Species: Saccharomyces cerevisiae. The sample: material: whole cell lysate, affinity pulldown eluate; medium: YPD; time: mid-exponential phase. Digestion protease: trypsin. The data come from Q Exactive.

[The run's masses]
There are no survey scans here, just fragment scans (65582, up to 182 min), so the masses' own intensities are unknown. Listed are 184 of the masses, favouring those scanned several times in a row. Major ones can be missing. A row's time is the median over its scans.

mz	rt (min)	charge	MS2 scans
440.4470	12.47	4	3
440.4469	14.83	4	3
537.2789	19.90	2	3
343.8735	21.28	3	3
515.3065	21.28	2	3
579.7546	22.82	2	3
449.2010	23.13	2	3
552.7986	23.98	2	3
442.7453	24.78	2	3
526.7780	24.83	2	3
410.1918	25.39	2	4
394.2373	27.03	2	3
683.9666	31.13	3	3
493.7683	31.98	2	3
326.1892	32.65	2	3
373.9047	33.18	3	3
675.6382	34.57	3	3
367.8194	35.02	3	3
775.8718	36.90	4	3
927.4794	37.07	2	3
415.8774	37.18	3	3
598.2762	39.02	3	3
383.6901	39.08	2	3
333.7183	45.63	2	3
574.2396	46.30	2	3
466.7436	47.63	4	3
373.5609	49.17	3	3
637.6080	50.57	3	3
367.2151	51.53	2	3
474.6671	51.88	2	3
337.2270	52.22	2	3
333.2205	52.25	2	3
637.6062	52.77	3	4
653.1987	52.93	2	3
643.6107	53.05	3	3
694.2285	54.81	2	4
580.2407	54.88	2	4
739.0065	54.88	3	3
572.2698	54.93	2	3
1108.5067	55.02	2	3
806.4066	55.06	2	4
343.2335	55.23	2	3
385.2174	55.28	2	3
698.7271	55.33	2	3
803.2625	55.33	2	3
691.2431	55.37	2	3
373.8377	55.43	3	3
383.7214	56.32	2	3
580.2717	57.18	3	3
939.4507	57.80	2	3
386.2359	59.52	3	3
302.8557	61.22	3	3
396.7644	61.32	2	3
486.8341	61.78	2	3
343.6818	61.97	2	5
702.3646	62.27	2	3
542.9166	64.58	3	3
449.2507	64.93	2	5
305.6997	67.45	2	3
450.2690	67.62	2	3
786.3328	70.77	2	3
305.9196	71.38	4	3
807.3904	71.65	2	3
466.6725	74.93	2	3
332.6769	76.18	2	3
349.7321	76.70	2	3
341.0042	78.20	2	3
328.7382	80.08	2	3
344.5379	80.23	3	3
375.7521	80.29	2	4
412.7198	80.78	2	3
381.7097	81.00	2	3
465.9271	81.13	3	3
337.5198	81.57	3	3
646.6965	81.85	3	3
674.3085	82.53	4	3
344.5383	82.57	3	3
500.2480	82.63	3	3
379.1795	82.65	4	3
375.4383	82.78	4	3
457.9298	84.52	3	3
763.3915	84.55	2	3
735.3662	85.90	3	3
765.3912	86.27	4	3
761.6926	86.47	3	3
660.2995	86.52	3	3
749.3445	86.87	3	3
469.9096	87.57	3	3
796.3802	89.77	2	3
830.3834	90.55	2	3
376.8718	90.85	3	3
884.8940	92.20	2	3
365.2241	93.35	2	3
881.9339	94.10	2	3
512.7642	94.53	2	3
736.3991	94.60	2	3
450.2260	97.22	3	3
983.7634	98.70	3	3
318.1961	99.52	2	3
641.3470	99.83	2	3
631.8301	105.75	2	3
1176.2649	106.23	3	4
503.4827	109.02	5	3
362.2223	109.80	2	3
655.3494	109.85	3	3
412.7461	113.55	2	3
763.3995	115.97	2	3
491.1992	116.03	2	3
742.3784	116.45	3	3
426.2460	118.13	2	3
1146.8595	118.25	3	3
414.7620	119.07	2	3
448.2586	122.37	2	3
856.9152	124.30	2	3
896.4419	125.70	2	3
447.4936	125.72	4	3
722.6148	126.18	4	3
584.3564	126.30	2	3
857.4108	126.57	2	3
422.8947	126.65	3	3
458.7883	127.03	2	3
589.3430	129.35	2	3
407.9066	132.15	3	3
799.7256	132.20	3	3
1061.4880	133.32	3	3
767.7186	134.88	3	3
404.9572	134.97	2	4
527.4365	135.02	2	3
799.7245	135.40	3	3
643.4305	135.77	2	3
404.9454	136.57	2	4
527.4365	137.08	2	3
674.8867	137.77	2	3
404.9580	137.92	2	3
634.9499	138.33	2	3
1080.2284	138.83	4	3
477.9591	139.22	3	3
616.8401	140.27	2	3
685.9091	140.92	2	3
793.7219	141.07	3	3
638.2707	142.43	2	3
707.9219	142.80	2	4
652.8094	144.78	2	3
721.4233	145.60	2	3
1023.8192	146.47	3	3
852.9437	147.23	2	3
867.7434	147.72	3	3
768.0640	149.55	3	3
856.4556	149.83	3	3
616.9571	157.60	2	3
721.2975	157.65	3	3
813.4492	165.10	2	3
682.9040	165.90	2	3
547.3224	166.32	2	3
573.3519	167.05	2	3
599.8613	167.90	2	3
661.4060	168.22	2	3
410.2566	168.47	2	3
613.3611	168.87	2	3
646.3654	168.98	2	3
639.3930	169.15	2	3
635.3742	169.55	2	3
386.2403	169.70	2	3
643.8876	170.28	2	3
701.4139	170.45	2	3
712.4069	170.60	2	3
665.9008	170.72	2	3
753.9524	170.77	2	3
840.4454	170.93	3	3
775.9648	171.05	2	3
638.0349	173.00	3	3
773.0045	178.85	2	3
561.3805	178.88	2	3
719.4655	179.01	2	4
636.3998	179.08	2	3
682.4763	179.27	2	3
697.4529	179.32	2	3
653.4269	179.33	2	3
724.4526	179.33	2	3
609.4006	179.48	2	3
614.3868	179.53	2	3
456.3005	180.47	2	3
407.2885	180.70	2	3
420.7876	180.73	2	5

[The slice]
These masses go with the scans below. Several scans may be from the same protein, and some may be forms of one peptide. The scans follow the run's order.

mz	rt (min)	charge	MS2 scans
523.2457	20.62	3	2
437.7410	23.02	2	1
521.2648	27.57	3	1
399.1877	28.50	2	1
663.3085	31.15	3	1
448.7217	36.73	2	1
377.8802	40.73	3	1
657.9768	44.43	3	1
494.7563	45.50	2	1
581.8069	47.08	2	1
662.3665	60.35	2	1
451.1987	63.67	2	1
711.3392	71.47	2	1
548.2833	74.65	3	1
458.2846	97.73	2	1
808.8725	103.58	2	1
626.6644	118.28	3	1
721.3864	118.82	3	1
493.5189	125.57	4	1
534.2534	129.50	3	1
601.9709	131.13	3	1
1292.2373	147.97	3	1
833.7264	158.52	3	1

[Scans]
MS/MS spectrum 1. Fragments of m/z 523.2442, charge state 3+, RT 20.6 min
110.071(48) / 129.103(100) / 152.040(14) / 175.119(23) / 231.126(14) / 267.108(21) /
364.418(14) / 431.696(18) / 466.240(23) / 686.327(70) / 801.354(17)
Interpreted peaks: 175.119 (y1); 466.240 (y3); 686.327 (y5); 801.354 (y6); 267.108 (HE internal); 110.071 (immonium H)
Candidate: KHEKDEN[Deamidated]GYYQR (0.75); else something else (0.25)

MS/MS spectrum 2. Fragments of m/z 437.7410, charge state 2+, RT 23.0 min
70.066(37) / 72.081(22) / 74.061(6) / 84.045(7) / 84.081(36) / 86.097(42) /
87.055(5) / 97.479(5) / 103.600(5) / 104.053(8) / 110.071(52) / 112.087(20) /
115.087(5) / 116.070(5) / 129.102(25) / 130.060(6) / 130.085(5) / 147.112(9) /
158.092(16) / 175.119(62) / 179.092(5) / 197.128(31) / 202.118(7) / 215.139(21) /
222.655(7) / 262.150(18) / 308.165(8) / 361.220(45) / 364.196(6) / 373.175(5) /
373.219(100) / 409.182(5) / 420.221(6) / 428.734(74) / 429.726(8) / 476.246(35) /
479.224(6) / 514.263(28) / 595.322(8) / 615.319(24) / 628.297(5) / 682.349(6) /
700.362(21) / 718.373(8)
Interpreted peaks: 175.119 (y1); 262.150 (y2); 361.220 (y3); 476.246 (y4); 373.219 (y6++); 514.263 (b4); 700.362 (b6); 158.092 (y1-NH3); 615.319 (y5-NH3); 308.165 (y5-NH3++); 595.322 (b5-H2O); 682.349 (b6-H2O); 215.139 (a2); 428.734 (p-H2O++); 72.081 (immonium V); 84.045 (immonium E-H2O); 86.097 (immonium L/I); 112.087 (immonium R-NH3)
Candidate: EIRDVSR (0.90)

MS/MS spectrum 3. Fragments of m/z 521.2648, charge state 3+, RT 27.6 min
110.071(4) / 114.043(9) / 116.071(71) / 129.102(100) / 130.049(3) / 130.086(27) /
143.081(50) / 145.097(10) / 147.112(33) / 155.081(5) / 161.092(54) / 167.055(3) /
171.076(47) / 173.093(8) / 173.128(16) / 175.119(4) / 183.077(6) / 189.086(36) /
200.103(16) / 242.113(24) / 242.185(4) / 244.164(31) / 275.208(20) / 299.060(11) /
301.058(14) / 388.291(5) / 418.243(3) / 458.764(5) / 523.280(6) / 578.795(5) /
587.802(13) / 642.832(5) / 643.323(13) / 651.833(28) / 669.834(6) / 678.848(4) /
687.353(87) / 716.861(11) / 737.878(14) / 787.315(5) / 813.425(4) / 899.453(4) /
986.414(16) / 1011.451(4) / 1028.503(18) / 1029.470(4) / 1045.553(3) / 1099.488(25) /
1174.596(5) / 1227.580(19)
Interpreted peaks: 147.112 (y1); 275.208 (y2); 388.291 (y3); 458.764 (y7++); 1045.553 (y8); 523.280 (y8++); 1174.596 (y9); 587.802 (y9++); 651.833 (y10++); 687.353 (y11++); 737.878 (y12++); 189.086 (b2); 129.102 (y1-H2O); 130.086 (y1-NH3); 578.795 (y9-H2O++); 642.832 (y10-H2O++); 643.323 (y10-NH3++); 678.848 (y11-NH3++); 171.076 (b2-H2O); 242.113 (b3-H2O); 161.092 (a2); 145.097 (TA-CO internal); 155.081 (TA-H2O internal); 173.093 (TA internal); 200.103 (AQ internal); 242.185 (LK internal)
Candidate: STAQEEERNELKK (0.99)

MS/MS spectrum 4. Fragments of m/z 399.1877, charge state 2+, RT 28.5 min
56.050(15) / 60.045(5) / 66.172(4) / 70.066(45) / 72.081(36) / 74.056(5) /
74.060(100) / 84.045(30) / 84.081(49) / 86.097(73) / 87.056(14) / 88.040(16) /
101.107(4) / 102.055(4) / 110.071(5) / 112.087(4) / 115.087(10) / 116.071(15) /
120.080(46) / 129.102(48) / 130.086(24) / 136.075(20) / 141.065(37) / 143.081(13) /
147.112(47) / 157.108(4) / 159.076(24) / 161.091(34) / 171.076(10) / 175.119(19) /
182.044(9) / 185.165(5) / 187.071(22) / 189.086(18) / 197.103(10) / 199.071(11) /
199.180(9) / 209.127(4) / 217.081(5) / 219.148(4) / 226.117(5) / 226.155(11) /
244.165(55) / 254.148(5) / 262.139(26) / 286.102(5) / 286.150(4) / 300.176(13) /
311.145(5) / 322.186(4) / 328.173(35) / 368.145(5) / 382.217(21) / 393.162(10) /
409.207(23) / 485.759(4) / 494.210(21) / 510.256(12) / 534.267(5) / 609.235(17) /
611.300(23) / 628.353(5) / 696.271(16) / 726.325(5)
Interpreted peaks: 147.112 (y1); 262.139 (y2); 409.207 (y3); 510.256 (y4); 611.300 (y5); 726.325 (y6); 187.071 (b2); 129.102 (y1-H2O); 130.086 (y1-NH3); 159.076 (a2); 74.060 (immonium T); 84.081 (immonium K-NH3); 88.040 (immonium D); 101.107 (immonium K); 120.080 (immonium F)
Candidate: ADTTFDK (0.99)
Probably mixed in: TSDTC[Methylthio]PK, charge 2, m/z 399.16; its peaks: 189.086 (b2); 244.165 (y2); 393.162 (y3); 494.210 (y4); 609.235 (y5); 696.271 (y6)

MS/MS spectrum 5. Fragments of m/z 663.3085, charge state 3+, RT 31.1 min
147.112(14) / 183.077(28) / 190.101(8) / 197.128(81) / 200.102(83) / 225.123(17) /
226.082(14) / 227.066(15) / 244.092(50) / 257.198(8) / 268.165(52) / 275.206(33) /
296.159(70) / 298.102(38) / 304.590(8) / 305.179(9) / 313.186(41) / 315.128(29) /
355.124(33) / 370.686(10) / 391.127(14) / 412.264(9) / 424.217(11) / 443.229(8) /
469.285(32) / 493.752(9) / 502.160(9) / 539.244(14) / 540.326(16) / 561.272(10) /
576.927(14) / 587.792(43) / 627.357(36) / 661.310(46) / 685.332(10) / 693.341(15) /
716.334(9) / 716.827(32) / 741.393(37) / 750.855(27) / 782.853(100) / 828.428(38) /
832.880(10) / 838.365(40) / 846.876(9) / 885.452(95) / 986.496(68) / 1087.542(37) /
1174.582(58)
Interpreted peaks: 147.112 (y1); 275.206 (y2); 412.264 (y3); 469.285 (y4); 540.326 (y5); 627.357 (y6); 741.393 (y7); 828.428 (y8); 885.452 (y9); 443.229 (y9++); 986.496 (y10); 493.752 (y10++); 1087.542 (y11); 1174.582 (y12); 587.792 (y12++); 661.310 (y13++); 782.853 (y15++); 846.876 (y16++); 225.123 (b2); 296.159 (b3); 424.217 (b4); 539.244 (b5); 257.198 (y2-H2O); 305.179 (y6-H2O++); 716.334 (y14-H2O++); 716.827 (y14-NH3++); 750.855 (y15-CH4SO++); 838.365 (y16-NH3++); 197.128 (a2); 268.165 (a3); 200.102 (AQ internal); 244.092 (QD internal); 313.186 (LAQ internal); 315.128 (AQD internal); 391.127 (DQM[Oxidation] internal)
Candidate: [Gln->pyro-Glu]-QLAQDQM[Oxidation]STTGSNSAGHKK (0.99)

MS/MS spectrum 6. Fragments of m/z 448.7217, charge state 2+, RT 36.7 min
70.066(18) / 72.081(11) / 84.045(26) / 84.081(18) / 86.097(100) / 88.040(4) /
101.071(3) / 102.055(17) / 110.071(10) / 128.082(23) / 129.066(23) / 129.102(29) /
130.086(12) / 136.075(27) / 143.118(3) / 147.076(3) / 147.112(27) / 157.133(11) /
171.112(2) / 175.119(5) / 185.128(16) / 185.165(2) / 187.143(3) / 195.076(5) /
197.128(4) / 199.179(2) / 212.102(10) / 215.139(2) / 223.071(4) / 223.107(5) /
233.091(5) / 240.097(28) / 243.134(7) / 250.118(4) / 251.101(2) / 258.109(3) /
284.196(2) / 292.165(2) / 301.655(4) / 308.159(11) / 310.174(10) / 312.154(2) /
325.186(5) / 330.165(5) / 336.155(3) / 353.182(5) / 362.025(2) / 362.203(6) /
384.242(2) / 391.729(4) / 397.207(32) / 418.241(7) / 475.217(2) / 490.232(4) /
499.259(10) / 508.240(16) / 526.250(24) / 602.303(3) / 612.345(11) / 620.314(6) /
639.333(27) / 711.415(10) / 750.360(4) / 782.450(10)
Interpreted peaks: 147.112 (y1); 310.174 (y2); 397.207 (y3); 526.250 (y4); 639.333 (y5); 258.109 (b2); 129.102 (y1-H2O); 130.086 (y1-NH3); 292.165 (y2-H2O); 508.240 (y4-H2O); 750.360 (y6-NH3); 240.097 (b2-H2O); 353.182 (b3-H2O); 102.055 (a1); 215.139 (LE-CO internal); 223.107 (SY-CO internal); 233.091 (SY-H2O internal); 243.134 (LE internal); 251.101 (SY internal); 312.154 (LES-H2O internal); 330.165 (LES internal); 84.045 (immonium E-H2O); 84.081 (immonium K-NH3); 86.097 (immonium L/I); 101.071 (immonium Q); 136.075 (immonium Y)
Candidate: EQLESYK (0.99)
Probably mixed in: IAVLHGGTK, charge 2, m/z 448.27; its peaks: 185.128 (b2); 284.196 (b3); 362.203 (y4); 499.259 (y5); 612.345 (y6); 711.415 (y7); 782.450 (y8)

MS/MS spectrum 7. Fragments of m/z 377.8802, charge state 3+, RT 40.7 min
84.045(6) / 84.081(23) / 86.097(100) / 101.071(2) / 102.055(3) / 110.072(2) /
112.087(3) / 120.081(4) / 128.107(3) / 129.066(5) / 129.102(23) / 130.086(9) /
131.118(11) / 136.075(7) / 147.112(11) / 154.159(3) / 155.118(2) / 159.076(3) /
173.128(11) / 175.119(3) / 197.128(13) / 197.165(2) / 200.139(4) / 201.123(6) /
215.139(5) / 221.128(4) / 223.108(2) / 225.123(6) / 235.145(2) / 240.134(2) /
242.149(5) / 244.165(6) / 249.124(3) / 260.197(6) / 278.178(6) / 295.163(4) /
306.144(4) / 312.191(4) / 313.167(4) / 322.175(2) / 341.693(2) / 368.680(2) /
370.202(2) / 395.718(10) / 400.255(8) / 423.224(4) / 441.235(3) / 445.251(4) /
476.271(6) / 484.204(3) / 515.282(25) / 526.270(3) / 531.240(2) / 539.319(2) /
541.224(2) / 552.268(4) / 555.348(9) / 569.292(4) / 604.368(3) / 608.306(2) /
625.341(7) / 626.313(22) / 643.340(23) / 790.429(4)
Interpreted peaks: 147.112 (y1); 260.197 (y2); 476.271 (y4); 604.368 (y5); 790.429 (y7); 395.718 (y7++); 445.251 (y8++); 129.102 (y1-H2O); 130.086 (y1-NH3); 225.123 (b2-H2O); 102.055 (a1); 215.139 (a2); 84.045 (immonium E-H2O); 84.081 (immonium K-NH3); 86.097 (immonium L/I)
Candidate: EIVGEKSELK (0.99)

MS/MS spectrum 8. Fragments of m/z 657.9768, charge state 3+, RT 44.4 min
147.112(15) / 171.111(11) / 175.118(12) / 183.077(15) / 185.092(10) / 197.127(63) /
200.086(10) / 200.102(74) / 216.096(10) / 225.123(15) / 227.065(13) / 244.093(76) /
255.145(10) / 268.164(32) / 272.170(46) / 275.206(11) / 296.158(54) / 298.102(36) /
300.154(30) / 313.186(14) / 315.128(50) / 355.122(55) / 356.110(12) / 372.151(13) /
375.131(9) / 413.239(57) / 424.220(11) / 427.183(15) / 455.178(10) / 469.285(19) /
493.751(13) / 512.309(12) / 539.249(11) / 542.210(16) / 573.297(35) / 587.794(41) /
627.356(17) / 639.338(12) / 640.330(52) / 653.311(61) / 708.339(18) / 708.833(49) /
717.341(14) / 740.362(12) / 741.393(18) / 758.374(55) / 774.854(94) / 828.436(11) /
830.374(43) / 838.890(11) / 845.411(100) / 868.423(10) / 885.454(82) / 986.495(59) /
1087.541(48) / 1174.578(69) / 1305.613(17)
Compared with scan 5, this peptide measures about 16.00 Da lighter. Recurring here: that scan's y7, y8, y9, y10, y10++, y11, y12 and y12++. Moved by the same mass, divided by the ion's charge: scan 5's y13++ to 653.311, y15++ to 774.854, y16++ to 838.890.
Interpreted peaks: 147.112 (y1); 275.206 (y2); 469.285 (y4); 627.356 (y6); 741.393 (y7); 828.436 (y8); 885.454 (y9); 986.495 (y10); 493.751 (y10++); 1087.541 (y11); 1174.578 (y12); 587.794 (y12++); 1305.613 (y13); 653.311 (y13++); 717.341 (y14++); 774.854 (y15++); 838.890 (y16++); 225.123 (b2); 296.158 (b3); 424.220 (b4); 539.249 (b5); 868.423 (y9-NH3); 708.339 (y14-H2O++); 708.833 (y14-NH3++); 830.374 (y16-NH3++); 197.127 (a2); 268.164 (a3); 200.102 (AQ internal); 216.096 (SAG internal); 244.093 (QD internal); 313.186 (LAQ internal); 315.128 (AQD internal); 372.151 (QDQ internal); 375.131 (DQM internal)
Candidate: [Gln->pyro-Glu]-QLAQDQMSTTGSNSAGHKK (0.99)

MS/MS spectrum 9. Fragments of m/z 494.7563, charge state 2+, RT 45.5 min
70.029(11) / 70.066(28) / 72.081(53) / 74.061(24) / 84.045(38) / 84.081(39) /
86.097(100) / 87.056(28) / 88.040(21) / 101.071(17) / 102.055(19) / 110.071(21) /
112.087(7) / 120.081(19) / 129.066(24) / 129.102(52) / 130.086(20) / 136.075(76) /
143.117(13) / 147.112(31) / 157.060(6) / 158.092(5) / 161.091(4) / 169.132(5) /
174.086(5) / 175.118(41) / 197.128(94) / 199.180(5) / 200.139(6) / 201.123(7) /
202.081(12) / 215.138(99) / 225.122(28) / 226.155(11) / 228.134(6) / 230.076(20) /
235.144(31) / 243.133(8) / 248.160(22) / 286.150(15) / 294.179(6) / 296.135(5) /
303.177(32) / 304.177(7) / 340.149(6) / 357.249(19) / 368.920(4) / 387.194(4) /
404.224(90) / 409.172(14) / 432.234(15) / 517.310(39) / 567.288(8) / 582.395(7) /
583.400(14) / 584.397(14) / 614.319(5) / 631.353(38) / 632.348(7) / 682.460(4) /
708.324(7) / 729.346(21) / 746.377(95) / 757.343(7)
Interpreted peaks: 175.118 (y1); 303.177 (y2); 404.224 (y3); 517.310 (y4); 631.353 (y5); 746.377 (y6); 243.133 (b2); 158.092 (y1-NH3); 286.150 (y2-NH3); 387.194 (y3-NH3); 614.319 (y5-NH3); 729.346 (y6-NH3); 225.122 (b2-H2O); 340.149 (b3-H2O); 102.055 (a1); 215.138 (a2); 200.139 (NL-CO internal); 202.081 (DN-CO internal); 228.134 (NL internal); 230.076 (DN internal); 74.061 (immonium T); 84.045 (immonium E-H2O); 86.097 (immonium L/I); 87.056 (immonium N); 88.040 (immonium D); 101.071 (immonium Q); 112.087 (immonium R-NH3)
Candidate: EIDNLTQR (0.99)

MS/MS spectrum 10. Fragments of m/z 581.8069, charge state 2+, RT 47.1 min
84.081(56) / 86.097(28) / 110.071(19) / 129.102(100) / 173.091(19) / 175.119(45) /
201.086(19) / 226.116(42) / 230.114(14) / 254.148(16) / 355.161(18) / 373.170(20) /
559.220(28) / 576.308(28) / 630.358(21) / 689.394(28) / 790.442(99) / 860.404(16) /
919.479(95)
Interpreted peaks: 175.119 (y1); 576.308 (y5); 689.394 (y6); 790.442 (y7); 919.479 (y8); 373.170 (b3); 226.116 (b2-H2O); 355.161 (b3-H2O); 84.081 (immonium K-NH3); 86.097 (immonium L/I)
Candidate: DKETLSLNSR (0.99)

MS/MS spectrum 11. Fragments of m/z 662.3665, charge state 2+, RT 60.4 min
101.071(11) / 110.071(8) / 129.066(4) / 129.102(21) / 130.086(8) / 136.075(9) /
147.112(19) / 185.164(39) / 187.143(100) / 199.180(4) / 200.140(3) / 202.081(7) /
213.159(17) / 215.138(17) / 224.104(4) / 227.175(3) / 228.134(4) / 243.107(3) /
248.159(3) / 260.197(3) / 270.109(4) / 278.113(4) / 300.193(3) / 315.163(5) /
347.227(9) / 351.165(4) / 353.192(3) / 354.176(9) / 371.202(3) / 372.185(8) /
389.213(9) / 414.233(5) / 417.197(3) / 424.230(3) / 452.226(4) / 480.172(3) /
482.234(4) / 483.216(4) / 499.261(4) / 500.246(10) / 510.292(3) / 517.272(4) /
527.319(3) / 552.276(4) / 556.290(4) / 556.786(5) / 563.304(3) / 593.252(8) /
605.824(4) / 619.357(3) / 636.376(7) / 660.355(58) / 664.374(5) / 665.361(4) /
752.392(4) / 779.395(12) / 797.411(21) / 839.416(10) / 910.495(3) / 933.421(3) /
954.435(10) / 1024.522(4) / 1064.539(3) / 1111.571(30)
Interpreted peaks: 147.112 (y1); 260.197 (y2); 347.227 (y3); 563.304 (y5); 660.355 (y6); 797.411 (y7); 910.495 (y8); 1024.522 (y9); 1111.571 (y10); 556.290 (y10++); 605.824 (y11++); 213.159 (b2); 300.193 (b3); 414.233 (b4); 527.319 (b5); 664.374 (b6); 1064.539 (b10); 129.102 (y1-H2O); 130.086 (y1-NH3); 779.395 (y7-H2O); 510.292 (b5-NH3); 185.164 (a2); 200.140 (NL-CO internal); 202.081 (SN internal); 228.134 (NL internal); 315.163 (SNL internal); 417.197 (SESL internal); 452.226 (SNLH internal); 110.071 (immonium H); 556.786 (y10++ M+1)
Candidate: LVSNLHPSESLK (0.99)

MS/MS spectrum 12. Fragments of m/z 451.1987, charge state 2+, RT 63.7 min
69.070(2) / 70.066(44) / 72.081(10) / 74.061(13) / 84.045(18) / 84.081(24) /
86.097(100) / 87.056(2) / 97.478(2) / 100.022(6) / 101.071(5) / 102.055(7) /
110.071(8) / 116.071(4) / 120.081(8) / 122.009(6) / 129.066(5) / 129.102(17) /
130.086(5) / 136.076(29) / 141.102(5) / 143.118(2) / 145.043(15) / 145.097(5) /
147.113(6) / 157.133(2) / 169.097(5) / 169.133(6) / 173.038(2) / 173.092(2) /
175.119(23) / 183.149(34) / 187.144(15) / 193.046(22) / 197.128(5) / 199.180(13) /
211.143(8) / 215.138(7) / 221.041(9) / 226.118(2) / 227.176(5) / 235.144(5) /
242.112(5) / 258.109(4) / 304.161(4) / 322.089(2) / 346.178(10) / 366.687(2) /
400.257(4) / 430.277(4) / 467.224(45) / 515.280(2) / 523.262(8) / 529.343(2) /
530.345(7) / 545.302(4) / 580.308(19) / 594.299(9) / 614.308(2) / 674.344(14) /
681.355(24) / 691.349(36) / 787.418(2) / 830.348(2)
Interpreted peaks: 175.119 (y1); 304.161 (y2); 467.224 (y3); 580.308 (y4); 681.355 (y5); 830.348 (y6); 221.041 (b2); 322.089 (b3); 193.046 (a2); 74.061 (immonium T); 84.045 (immonium E-H2O); 86.097 (immonium L/I); 102.055 (immonium E); 136.076 (immonium Y)
Candidate: AC[Methylthio]TIYER (0.99)

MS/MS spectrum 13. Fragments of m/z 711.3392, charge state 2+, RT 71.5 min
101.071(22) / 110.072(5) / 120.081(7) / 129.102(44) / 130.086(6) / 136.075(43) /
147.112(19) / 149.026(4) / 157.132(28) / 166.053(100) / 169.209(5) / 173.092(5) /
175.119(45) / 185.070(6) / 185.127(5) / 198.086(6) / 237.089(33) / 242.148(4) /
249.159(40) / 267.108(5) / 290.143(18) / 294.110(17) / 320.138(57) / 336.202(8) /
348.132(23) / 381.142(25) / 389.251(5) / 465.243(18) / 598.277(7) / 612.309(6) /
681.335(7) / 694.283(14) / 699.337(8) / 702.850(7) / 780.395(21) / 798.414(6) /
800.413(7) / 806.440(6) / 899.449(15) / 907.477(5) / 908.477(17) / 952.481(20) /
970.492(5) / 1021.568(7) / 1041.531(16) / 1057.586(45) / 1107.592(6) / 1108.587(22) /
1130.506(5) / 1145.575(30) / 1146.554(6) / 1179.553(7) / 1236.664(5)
Interpreted peaks: 166.053 (y1); 237.089 (y2); 294.110 (y3); 381.142 (y4); 336.202 (b3); 465.243 (b4); 612.309 (b5); 699.337 (b6); 798.414 (b7); 899.449 (b8); 970.492 (b9); 1041.531 (b10); 173.092 (y2-CH4SO); 681.335 (b6-H2O); 780.395 (b7-H2O); 952.481 (b9-H2O); 110.072 (immonium H); 120.081 (immonium F)
Candidate: VVHEFSVTAASGAM[Oxidation] (0.99)

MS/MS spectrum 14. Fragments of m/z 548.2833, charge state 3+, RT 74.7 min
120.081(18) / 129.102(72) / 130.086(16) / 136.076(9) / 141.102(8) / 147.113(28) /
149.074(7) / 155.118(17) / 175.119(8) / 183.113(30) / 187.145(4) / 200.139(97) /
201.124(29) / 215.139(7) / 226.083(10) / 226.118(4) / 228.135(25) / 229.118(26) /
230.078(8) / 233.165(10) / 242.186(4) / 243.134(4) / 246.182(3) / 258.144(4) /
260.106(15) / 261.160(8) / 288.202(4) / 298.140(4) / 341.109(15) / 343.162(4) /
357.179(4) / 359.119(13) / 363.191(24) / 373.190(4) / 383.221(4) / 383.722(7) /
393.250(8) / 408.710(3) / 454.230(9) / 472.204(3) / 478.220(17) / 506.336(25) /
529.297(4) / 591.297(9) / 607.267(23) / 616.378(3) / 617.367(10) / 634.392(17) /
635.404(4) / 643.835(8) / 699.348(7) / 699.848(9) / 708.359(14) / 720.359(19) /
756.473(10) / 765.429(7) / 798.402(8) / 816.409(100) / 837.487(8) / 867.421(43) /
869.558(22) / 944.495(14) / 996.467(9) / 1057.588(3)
Interpreted peaks: 147.113 (y1); 363.191 (y3); 478.220 (y4); 591.297 (y5); 816.409 (y7); 408.710 (y7++); 944.495 (y8); 1057.588 (y9); 529.297 (y9++); 643.835 (y11++); 708.359 (y12++); 228.135 (b2); 357.179 (b3); 129.102 (y1-H2O); 130.086 (y1-NH3); 258.144 (y2-H2O); 798.402 (y7-H2O); 699.348 (y12-H2O++); 699.848 (y12-NH3++); 454.230 (b8-NH3++); 200.139 (a2); 201.124 (DL-CO internal); 215.139 (LE-CO internal); 226.118 (PQ internal); 229.118 (DL internal); 230.078 (ND internal); 242.186 (LK internal); 243.134 (LE internal); 341.109 (END-H2O internal); 343.162 (NDL internal); 359.119 (END internal); 472.204 (LEND internal)
Candidate: NLENDLKPQIDSEK (0.99)

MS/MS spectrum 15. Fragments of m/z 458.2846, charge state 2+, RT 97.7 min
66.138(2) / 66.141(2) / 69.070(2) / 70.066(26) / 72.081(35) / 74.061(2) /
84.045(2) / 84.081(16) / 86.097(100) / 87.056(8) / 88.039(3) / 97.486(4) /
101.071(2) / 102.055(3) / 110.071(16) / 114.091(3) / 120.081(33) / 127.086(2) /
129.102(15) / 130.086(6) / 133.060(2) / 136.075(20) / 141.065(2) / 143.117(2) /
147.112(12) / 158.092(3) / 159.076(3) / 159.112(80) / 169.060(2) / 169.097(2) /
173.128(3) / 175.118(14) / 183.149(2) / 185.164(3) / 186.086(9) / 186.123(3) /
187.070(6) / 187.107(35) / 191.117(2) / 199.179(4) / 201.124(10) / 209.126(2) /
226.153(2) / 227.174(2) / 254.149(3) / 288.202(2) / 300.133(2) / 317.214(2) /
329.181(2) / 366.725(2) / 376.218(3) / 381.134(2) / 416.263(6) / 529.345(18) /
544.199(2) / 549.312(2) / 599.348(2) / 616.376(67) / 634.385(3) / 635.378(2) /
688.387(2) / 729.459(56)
Interpreted peaks: 175.118 (y1); 288.202 (y2); 416.263 (y3); 529.345 (y4); 616.376 (y5); 729.459 (y6); 187.107 (b2); 158.092 (y1-NH3); 599.348 (y5-NH3); 169.097 (b2-H2O); 159.112 (a2); 173.128 (IS-CO internal); 201.124 (IS internal); 329.181 (SLQ internal); 72.081 (immonium V); 84.045 (immonium Q-NH3); 86.097 (immonium L/I); 101.071 (immonium Q)
Candidate: SVISLQLR (0.99)

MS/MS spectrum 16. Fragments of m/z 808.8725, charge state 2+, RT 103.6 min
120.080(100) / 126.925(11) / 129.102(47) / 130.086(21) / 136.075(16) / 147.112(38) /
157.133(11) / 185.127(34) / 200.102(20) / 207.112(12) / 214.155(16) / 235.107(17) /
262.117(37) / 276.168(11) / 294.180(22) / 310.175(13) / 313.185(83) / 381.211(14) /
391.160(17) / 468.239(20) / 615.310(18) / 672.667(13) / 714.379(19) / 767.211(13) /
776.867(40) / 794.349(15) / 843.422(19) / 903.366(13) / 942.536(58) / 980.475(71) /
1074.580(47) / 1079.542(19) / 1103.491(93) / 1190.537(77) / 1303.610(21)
Interpreted peaks: 147.112 (y1); 294.180 (y2); 381.211 (y3); 468.239 (y4); 615.310 (y5); 714.379 (y6); 843.422 (y7); 980.475 (y8); 1079.542 (y9); 262.117 (b2); 391.160 (b3); 903.366 (b7); 129.102 (y1-H2O); 130.086 (y1-NH3); 276.168 (y2-H2O); 776.867 (p-CH4SO++); 120.080 (immonium F)
Candidate: FNEM[Oxidation]VHEVFSSFK (0.99)
Probably mixed in: LAQLSPEEQFYYK, charge 2, m/z 808.40; its peaks: 185.127 (b2); 310.175 (y2); 313.185 (b3); 1103.491 (y8); 1190.537 (y9); 1303.610 (y10)

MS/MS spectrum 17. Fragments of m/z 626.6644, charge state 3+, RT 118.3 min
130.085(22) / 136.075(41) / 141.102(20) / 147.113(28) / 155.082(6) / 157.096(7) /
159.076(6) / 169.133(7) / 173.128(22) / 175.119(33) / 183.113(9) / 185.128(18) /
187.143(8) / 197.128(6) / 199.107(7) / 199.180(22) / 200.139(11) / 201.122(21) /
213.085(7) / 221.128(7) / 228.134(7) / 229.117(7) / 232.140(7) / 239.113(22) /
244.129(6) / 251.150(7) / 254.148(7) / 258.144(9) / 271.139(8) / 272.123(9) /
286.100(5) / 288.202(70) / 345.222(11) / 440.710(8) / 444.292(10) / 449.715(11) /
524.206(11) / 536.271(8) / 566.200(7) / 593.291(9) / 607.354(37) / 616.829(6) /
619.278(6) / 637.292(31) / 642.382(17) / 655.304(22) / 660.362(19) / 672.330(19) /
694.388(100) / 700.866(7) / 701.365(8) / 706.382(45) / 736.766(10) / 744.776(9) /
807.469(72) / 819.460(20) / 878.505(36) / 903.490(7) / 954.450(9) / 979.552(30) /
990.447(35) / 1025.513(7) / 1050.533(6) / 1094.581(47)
Interpreted peaks: 175.119 (y1); 232.140 (y2); 345.222 (y3); 444.292 (y4); 607.354 (y5); 694.388 (y6); 807.469 (y7); 878.505 (y8); 979.552 (y9); 1094.581 (y10); 239.113 (b2); 655.304 (b6); 449.715 (b8++); 524.206 (b5-H2O); 637.292 (b6-H2O); 440.710 (b8-H2O++); 173.128 (LS-CO internal); 183.113 (LS-H2O internal); 185.128 (AL internal); 201.122 (LS internal); 244.129 (KD internal); 136.075 (immonium Y)
Candidate: HTDSTLKDTALSYVLGR isolated at M+1 (0.99)

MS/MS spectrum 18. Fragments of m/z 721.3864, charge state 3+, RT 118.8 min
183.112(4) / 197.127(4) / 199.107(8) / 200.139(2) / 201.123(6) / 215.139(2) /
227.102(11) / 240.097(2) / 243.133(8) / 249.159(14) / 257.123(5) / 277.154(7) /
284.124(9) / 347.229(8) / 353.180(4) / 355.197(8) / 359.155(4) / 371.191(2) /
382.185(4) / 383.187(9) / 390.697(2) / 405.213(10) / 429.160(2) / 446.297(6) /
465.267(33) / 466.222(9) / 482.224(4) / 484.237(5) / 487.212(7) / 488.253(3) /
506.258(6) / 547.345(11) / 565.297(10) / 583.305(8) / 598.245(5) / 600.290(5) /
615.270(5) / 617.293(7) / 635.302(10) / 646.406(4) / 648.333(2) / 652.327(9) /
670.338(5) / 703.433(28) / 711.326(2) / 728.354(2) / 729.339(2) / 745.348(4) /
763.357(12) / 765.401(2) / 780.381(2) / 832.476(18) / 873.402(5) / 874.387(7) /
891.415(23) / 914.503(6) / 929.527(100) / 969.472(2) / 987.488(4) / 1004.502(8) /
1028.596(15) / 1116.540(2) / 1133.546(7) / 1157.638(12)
Interpreted peaks: none made
Candidate: no peptide assigned

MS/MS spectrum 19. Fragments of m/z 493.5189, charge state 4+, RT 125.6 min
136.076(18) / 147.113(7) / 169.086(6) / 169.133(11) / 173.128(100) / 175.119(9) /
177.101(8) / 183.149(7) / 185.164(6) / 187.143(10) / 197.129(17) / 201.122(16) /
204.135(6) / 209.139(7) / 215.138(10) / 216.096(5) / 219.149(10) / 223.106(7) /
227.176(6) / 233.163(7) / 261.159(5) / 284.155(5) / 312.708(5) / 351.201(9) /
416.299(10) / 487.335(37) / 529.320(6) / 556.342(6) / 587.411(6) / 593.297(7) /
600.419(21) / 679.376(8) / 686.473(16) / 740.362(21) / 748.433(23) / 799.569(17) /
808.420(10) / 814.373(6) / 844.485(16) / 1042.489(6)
Interpreted peaks: 175.119 (y1); 416.299 (y3); 487.335 (y4); 600.419 (y5); 844.485 (y7); 201.122 (b2); 173.128 (a2); 187.143 (TI-CO internal); 197.129 (TI-H2O internal); 215.138 (TI internal)
Candidate: SIGFEHTIELDELAIKR (0.90)

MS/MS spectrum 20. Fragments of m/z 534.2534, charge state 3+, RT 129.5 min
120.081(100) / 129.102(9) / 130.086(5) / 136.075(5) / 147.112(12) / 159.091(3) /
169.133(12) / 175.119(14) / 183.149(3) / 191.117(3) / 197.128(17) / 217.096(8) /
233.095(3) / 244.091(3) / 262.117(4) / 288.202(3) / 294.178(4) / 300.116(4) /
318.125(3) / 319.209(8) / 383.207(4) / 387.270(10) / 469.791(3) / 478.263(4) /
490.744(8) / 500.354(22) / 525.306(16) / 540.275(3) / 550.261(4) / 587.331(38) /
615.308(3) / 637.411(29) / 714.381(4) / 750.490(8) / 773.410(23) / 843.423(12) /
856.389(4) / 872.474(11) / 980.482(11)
Against scan 16, the neutral mass is about 15.99 Da lighter. Shared peaks include that scan's b2, y1, y2, y5, y6, y7 and y8.
Interpreted peaks: 147.112 (y1); 294.178 (y2); 615.308 (y5); 714.381 (y6); 843.423 (y7); 980.482 (y8); 490.744 (y8++); 540.275 (y9++); 262.117 (b2); 129.102 (y1-H2O); 130.086 (y1-NH3); 120.081 (immonium F)
Candidate: FNEMVHEVFSSFK (0.99)

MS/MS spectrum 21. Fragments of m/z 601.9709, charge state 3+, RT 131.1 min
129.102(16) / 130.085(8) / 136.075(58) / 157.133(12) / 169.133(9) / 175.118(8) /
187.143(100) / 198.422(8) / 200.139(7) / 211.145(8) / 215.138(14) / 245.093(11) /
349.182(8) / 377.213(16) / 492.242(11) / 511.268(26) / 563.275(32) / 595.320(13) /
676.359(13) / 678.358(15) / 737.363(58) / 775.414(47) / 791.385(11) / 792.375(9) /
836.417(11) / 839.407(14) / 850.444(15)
Interpreted peaks: 175.118 (y1); 377.213 (y3); 492.242 (y4); 563.275 (y5); 676.359 (y6); 791.385 (y7); 511.268 (b4); 737.363 (b6); 850.444 (b7); 211.145 (LP internal); 136.075 (immonium Y)
Candidate: HIM[Oxidation]LPELYDIADTTR (0.99)

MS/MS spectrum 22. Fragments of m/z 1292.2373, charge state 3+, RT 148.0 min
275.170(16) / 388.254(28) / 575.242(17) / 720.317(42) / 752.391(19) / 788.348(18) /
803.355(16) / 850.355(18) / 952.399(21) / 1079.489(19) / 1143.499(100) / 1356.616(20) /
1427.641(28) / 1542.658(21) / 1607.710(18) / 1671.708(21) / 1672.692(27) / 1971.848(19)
Interpreted peaks: 275.170 (y2); 388.254 (y3); 752.391 (y6); 1143.499 (y9); 1356.616 (y11); 1427.641 (y12); 1542.658 (y13); 1671.708 (y14); 720.317 (b6); 1079.489 (y9-CH4SO); 1607.710 (y14-CH4SO); 850.355 (b7-NH3); 575.242 (PDAYQ internal)
Candidate: AYEENLFSYNPDAYQVEGIEDANVDEM[Oxidation]SNYLQK (0.90)

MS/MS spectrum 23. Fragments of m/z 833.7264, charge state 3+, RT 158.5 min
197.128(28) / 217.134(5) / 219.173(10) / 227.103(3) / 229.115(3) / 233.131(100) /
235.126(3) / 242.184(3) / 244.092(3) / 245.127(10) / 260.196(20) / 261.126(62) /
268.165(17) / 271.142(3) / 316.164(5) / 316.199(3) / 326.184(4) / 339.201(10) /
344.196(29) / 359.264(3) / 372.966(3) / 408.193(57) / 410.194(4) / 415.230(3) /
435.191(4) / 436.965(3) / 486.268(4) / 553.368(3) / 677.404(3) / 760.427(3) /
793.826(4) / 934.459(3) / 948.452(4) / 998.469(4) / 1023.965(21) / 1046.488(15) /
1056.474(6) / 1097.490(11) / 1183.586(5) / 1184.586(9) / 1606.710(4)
Interpreted peaks: none made
Candidate: not identified

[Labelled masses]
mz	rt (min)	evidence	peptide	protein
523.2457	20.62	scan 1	KHEKDEN[Deamidated]GYYQR (uncertain)	UTP20, if the peptide is right
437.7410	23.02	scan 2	EIRDVSR	UTP20 (or a close relative)
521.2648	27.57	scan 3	STAQEEERNELKK	COY1
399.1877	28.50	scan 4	ADTTFDK	MCD4
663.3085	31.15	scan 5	[Gln->pyro-Glu]-QLAQDQM[Oxidation]STTGSNSAGHKK	CLU1
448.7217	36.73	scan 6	EQLESYK	CLU1
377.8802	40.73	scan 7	EIVGEKSELK	CLU1
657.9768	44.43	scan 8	[Gln->pyro-Glu]-QLAQDQMSTTGSNSAGHKK	CLU1
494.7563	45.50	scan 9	EIDNLTQR	COY1
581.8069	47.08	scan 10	DKETLSLNSR	COY1
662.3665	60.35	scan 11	LVSNLHPSESLK	UTP20
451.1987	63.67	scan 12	AC[Methylthio]TIYER	CLU1
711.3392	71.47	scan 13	VVHEFSVTAASGAM[Oxidation]	CLU1
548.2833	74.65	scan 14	NLENDLKPQIDSEK	YKL063C
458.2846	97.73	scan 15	SVISLQLR	MCD4
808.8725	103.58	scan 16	FNEM[Oxidation]VHEVFSSFK	CLU1
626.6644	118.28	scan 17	HTDSTLKDTALSYVLGR isolated at M+1	UTP20
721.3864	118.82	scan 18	unknown	-
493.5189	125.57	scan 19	SIGFEHTIELDELAIKR	UTP20
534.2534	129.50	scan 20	FNEMVHEVFSSFK	CLU1
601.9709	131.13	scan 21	HIM[Oxidation]LPELYDIADTTR	UTP20
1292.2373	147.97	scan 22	AYEENLFSYNPDAYQVEGIEDANVDEM[Oxidation]SNYLQK	CLU1
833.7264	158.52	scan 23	unknown	-

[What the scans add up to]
- Scans 2, 11, 17, 19 and 21: 5 peptides of U3 small nucleolar RNA-associated protein 20 (UTP20, P35194). These scans cover residues 561-572, 1969-1985, 2010-2024, 2034-2040 and 2171-2187 of its 2493 residues. 1 of the peptides could also come from a close relative. Scan 1 may belong here too.
- Scans 3, 9 and 10: 3 peptides of Protein CASP (COY1, P34237). These scans cover residues 34-43, 75-82 and 400-412 of its 679 residues.
- Scans 4 and 15: 2 peptides of GPI ethanolamine phosphate transferase 1 (MCD4, P36051). These scans cover residues 61-67 and 674-681 of its 919 residues.
- Scans 5, 6, 7, 8, 12, 13, 16, 20 and 22: 7 peptides of Clustered mitochondria protein 1 (CLU1, Q03690). These scans cover residues 91-100, 186-198, 389-402, 640-672, 934-940, 1046-1052 and 1211-1229 of its 1277 residues.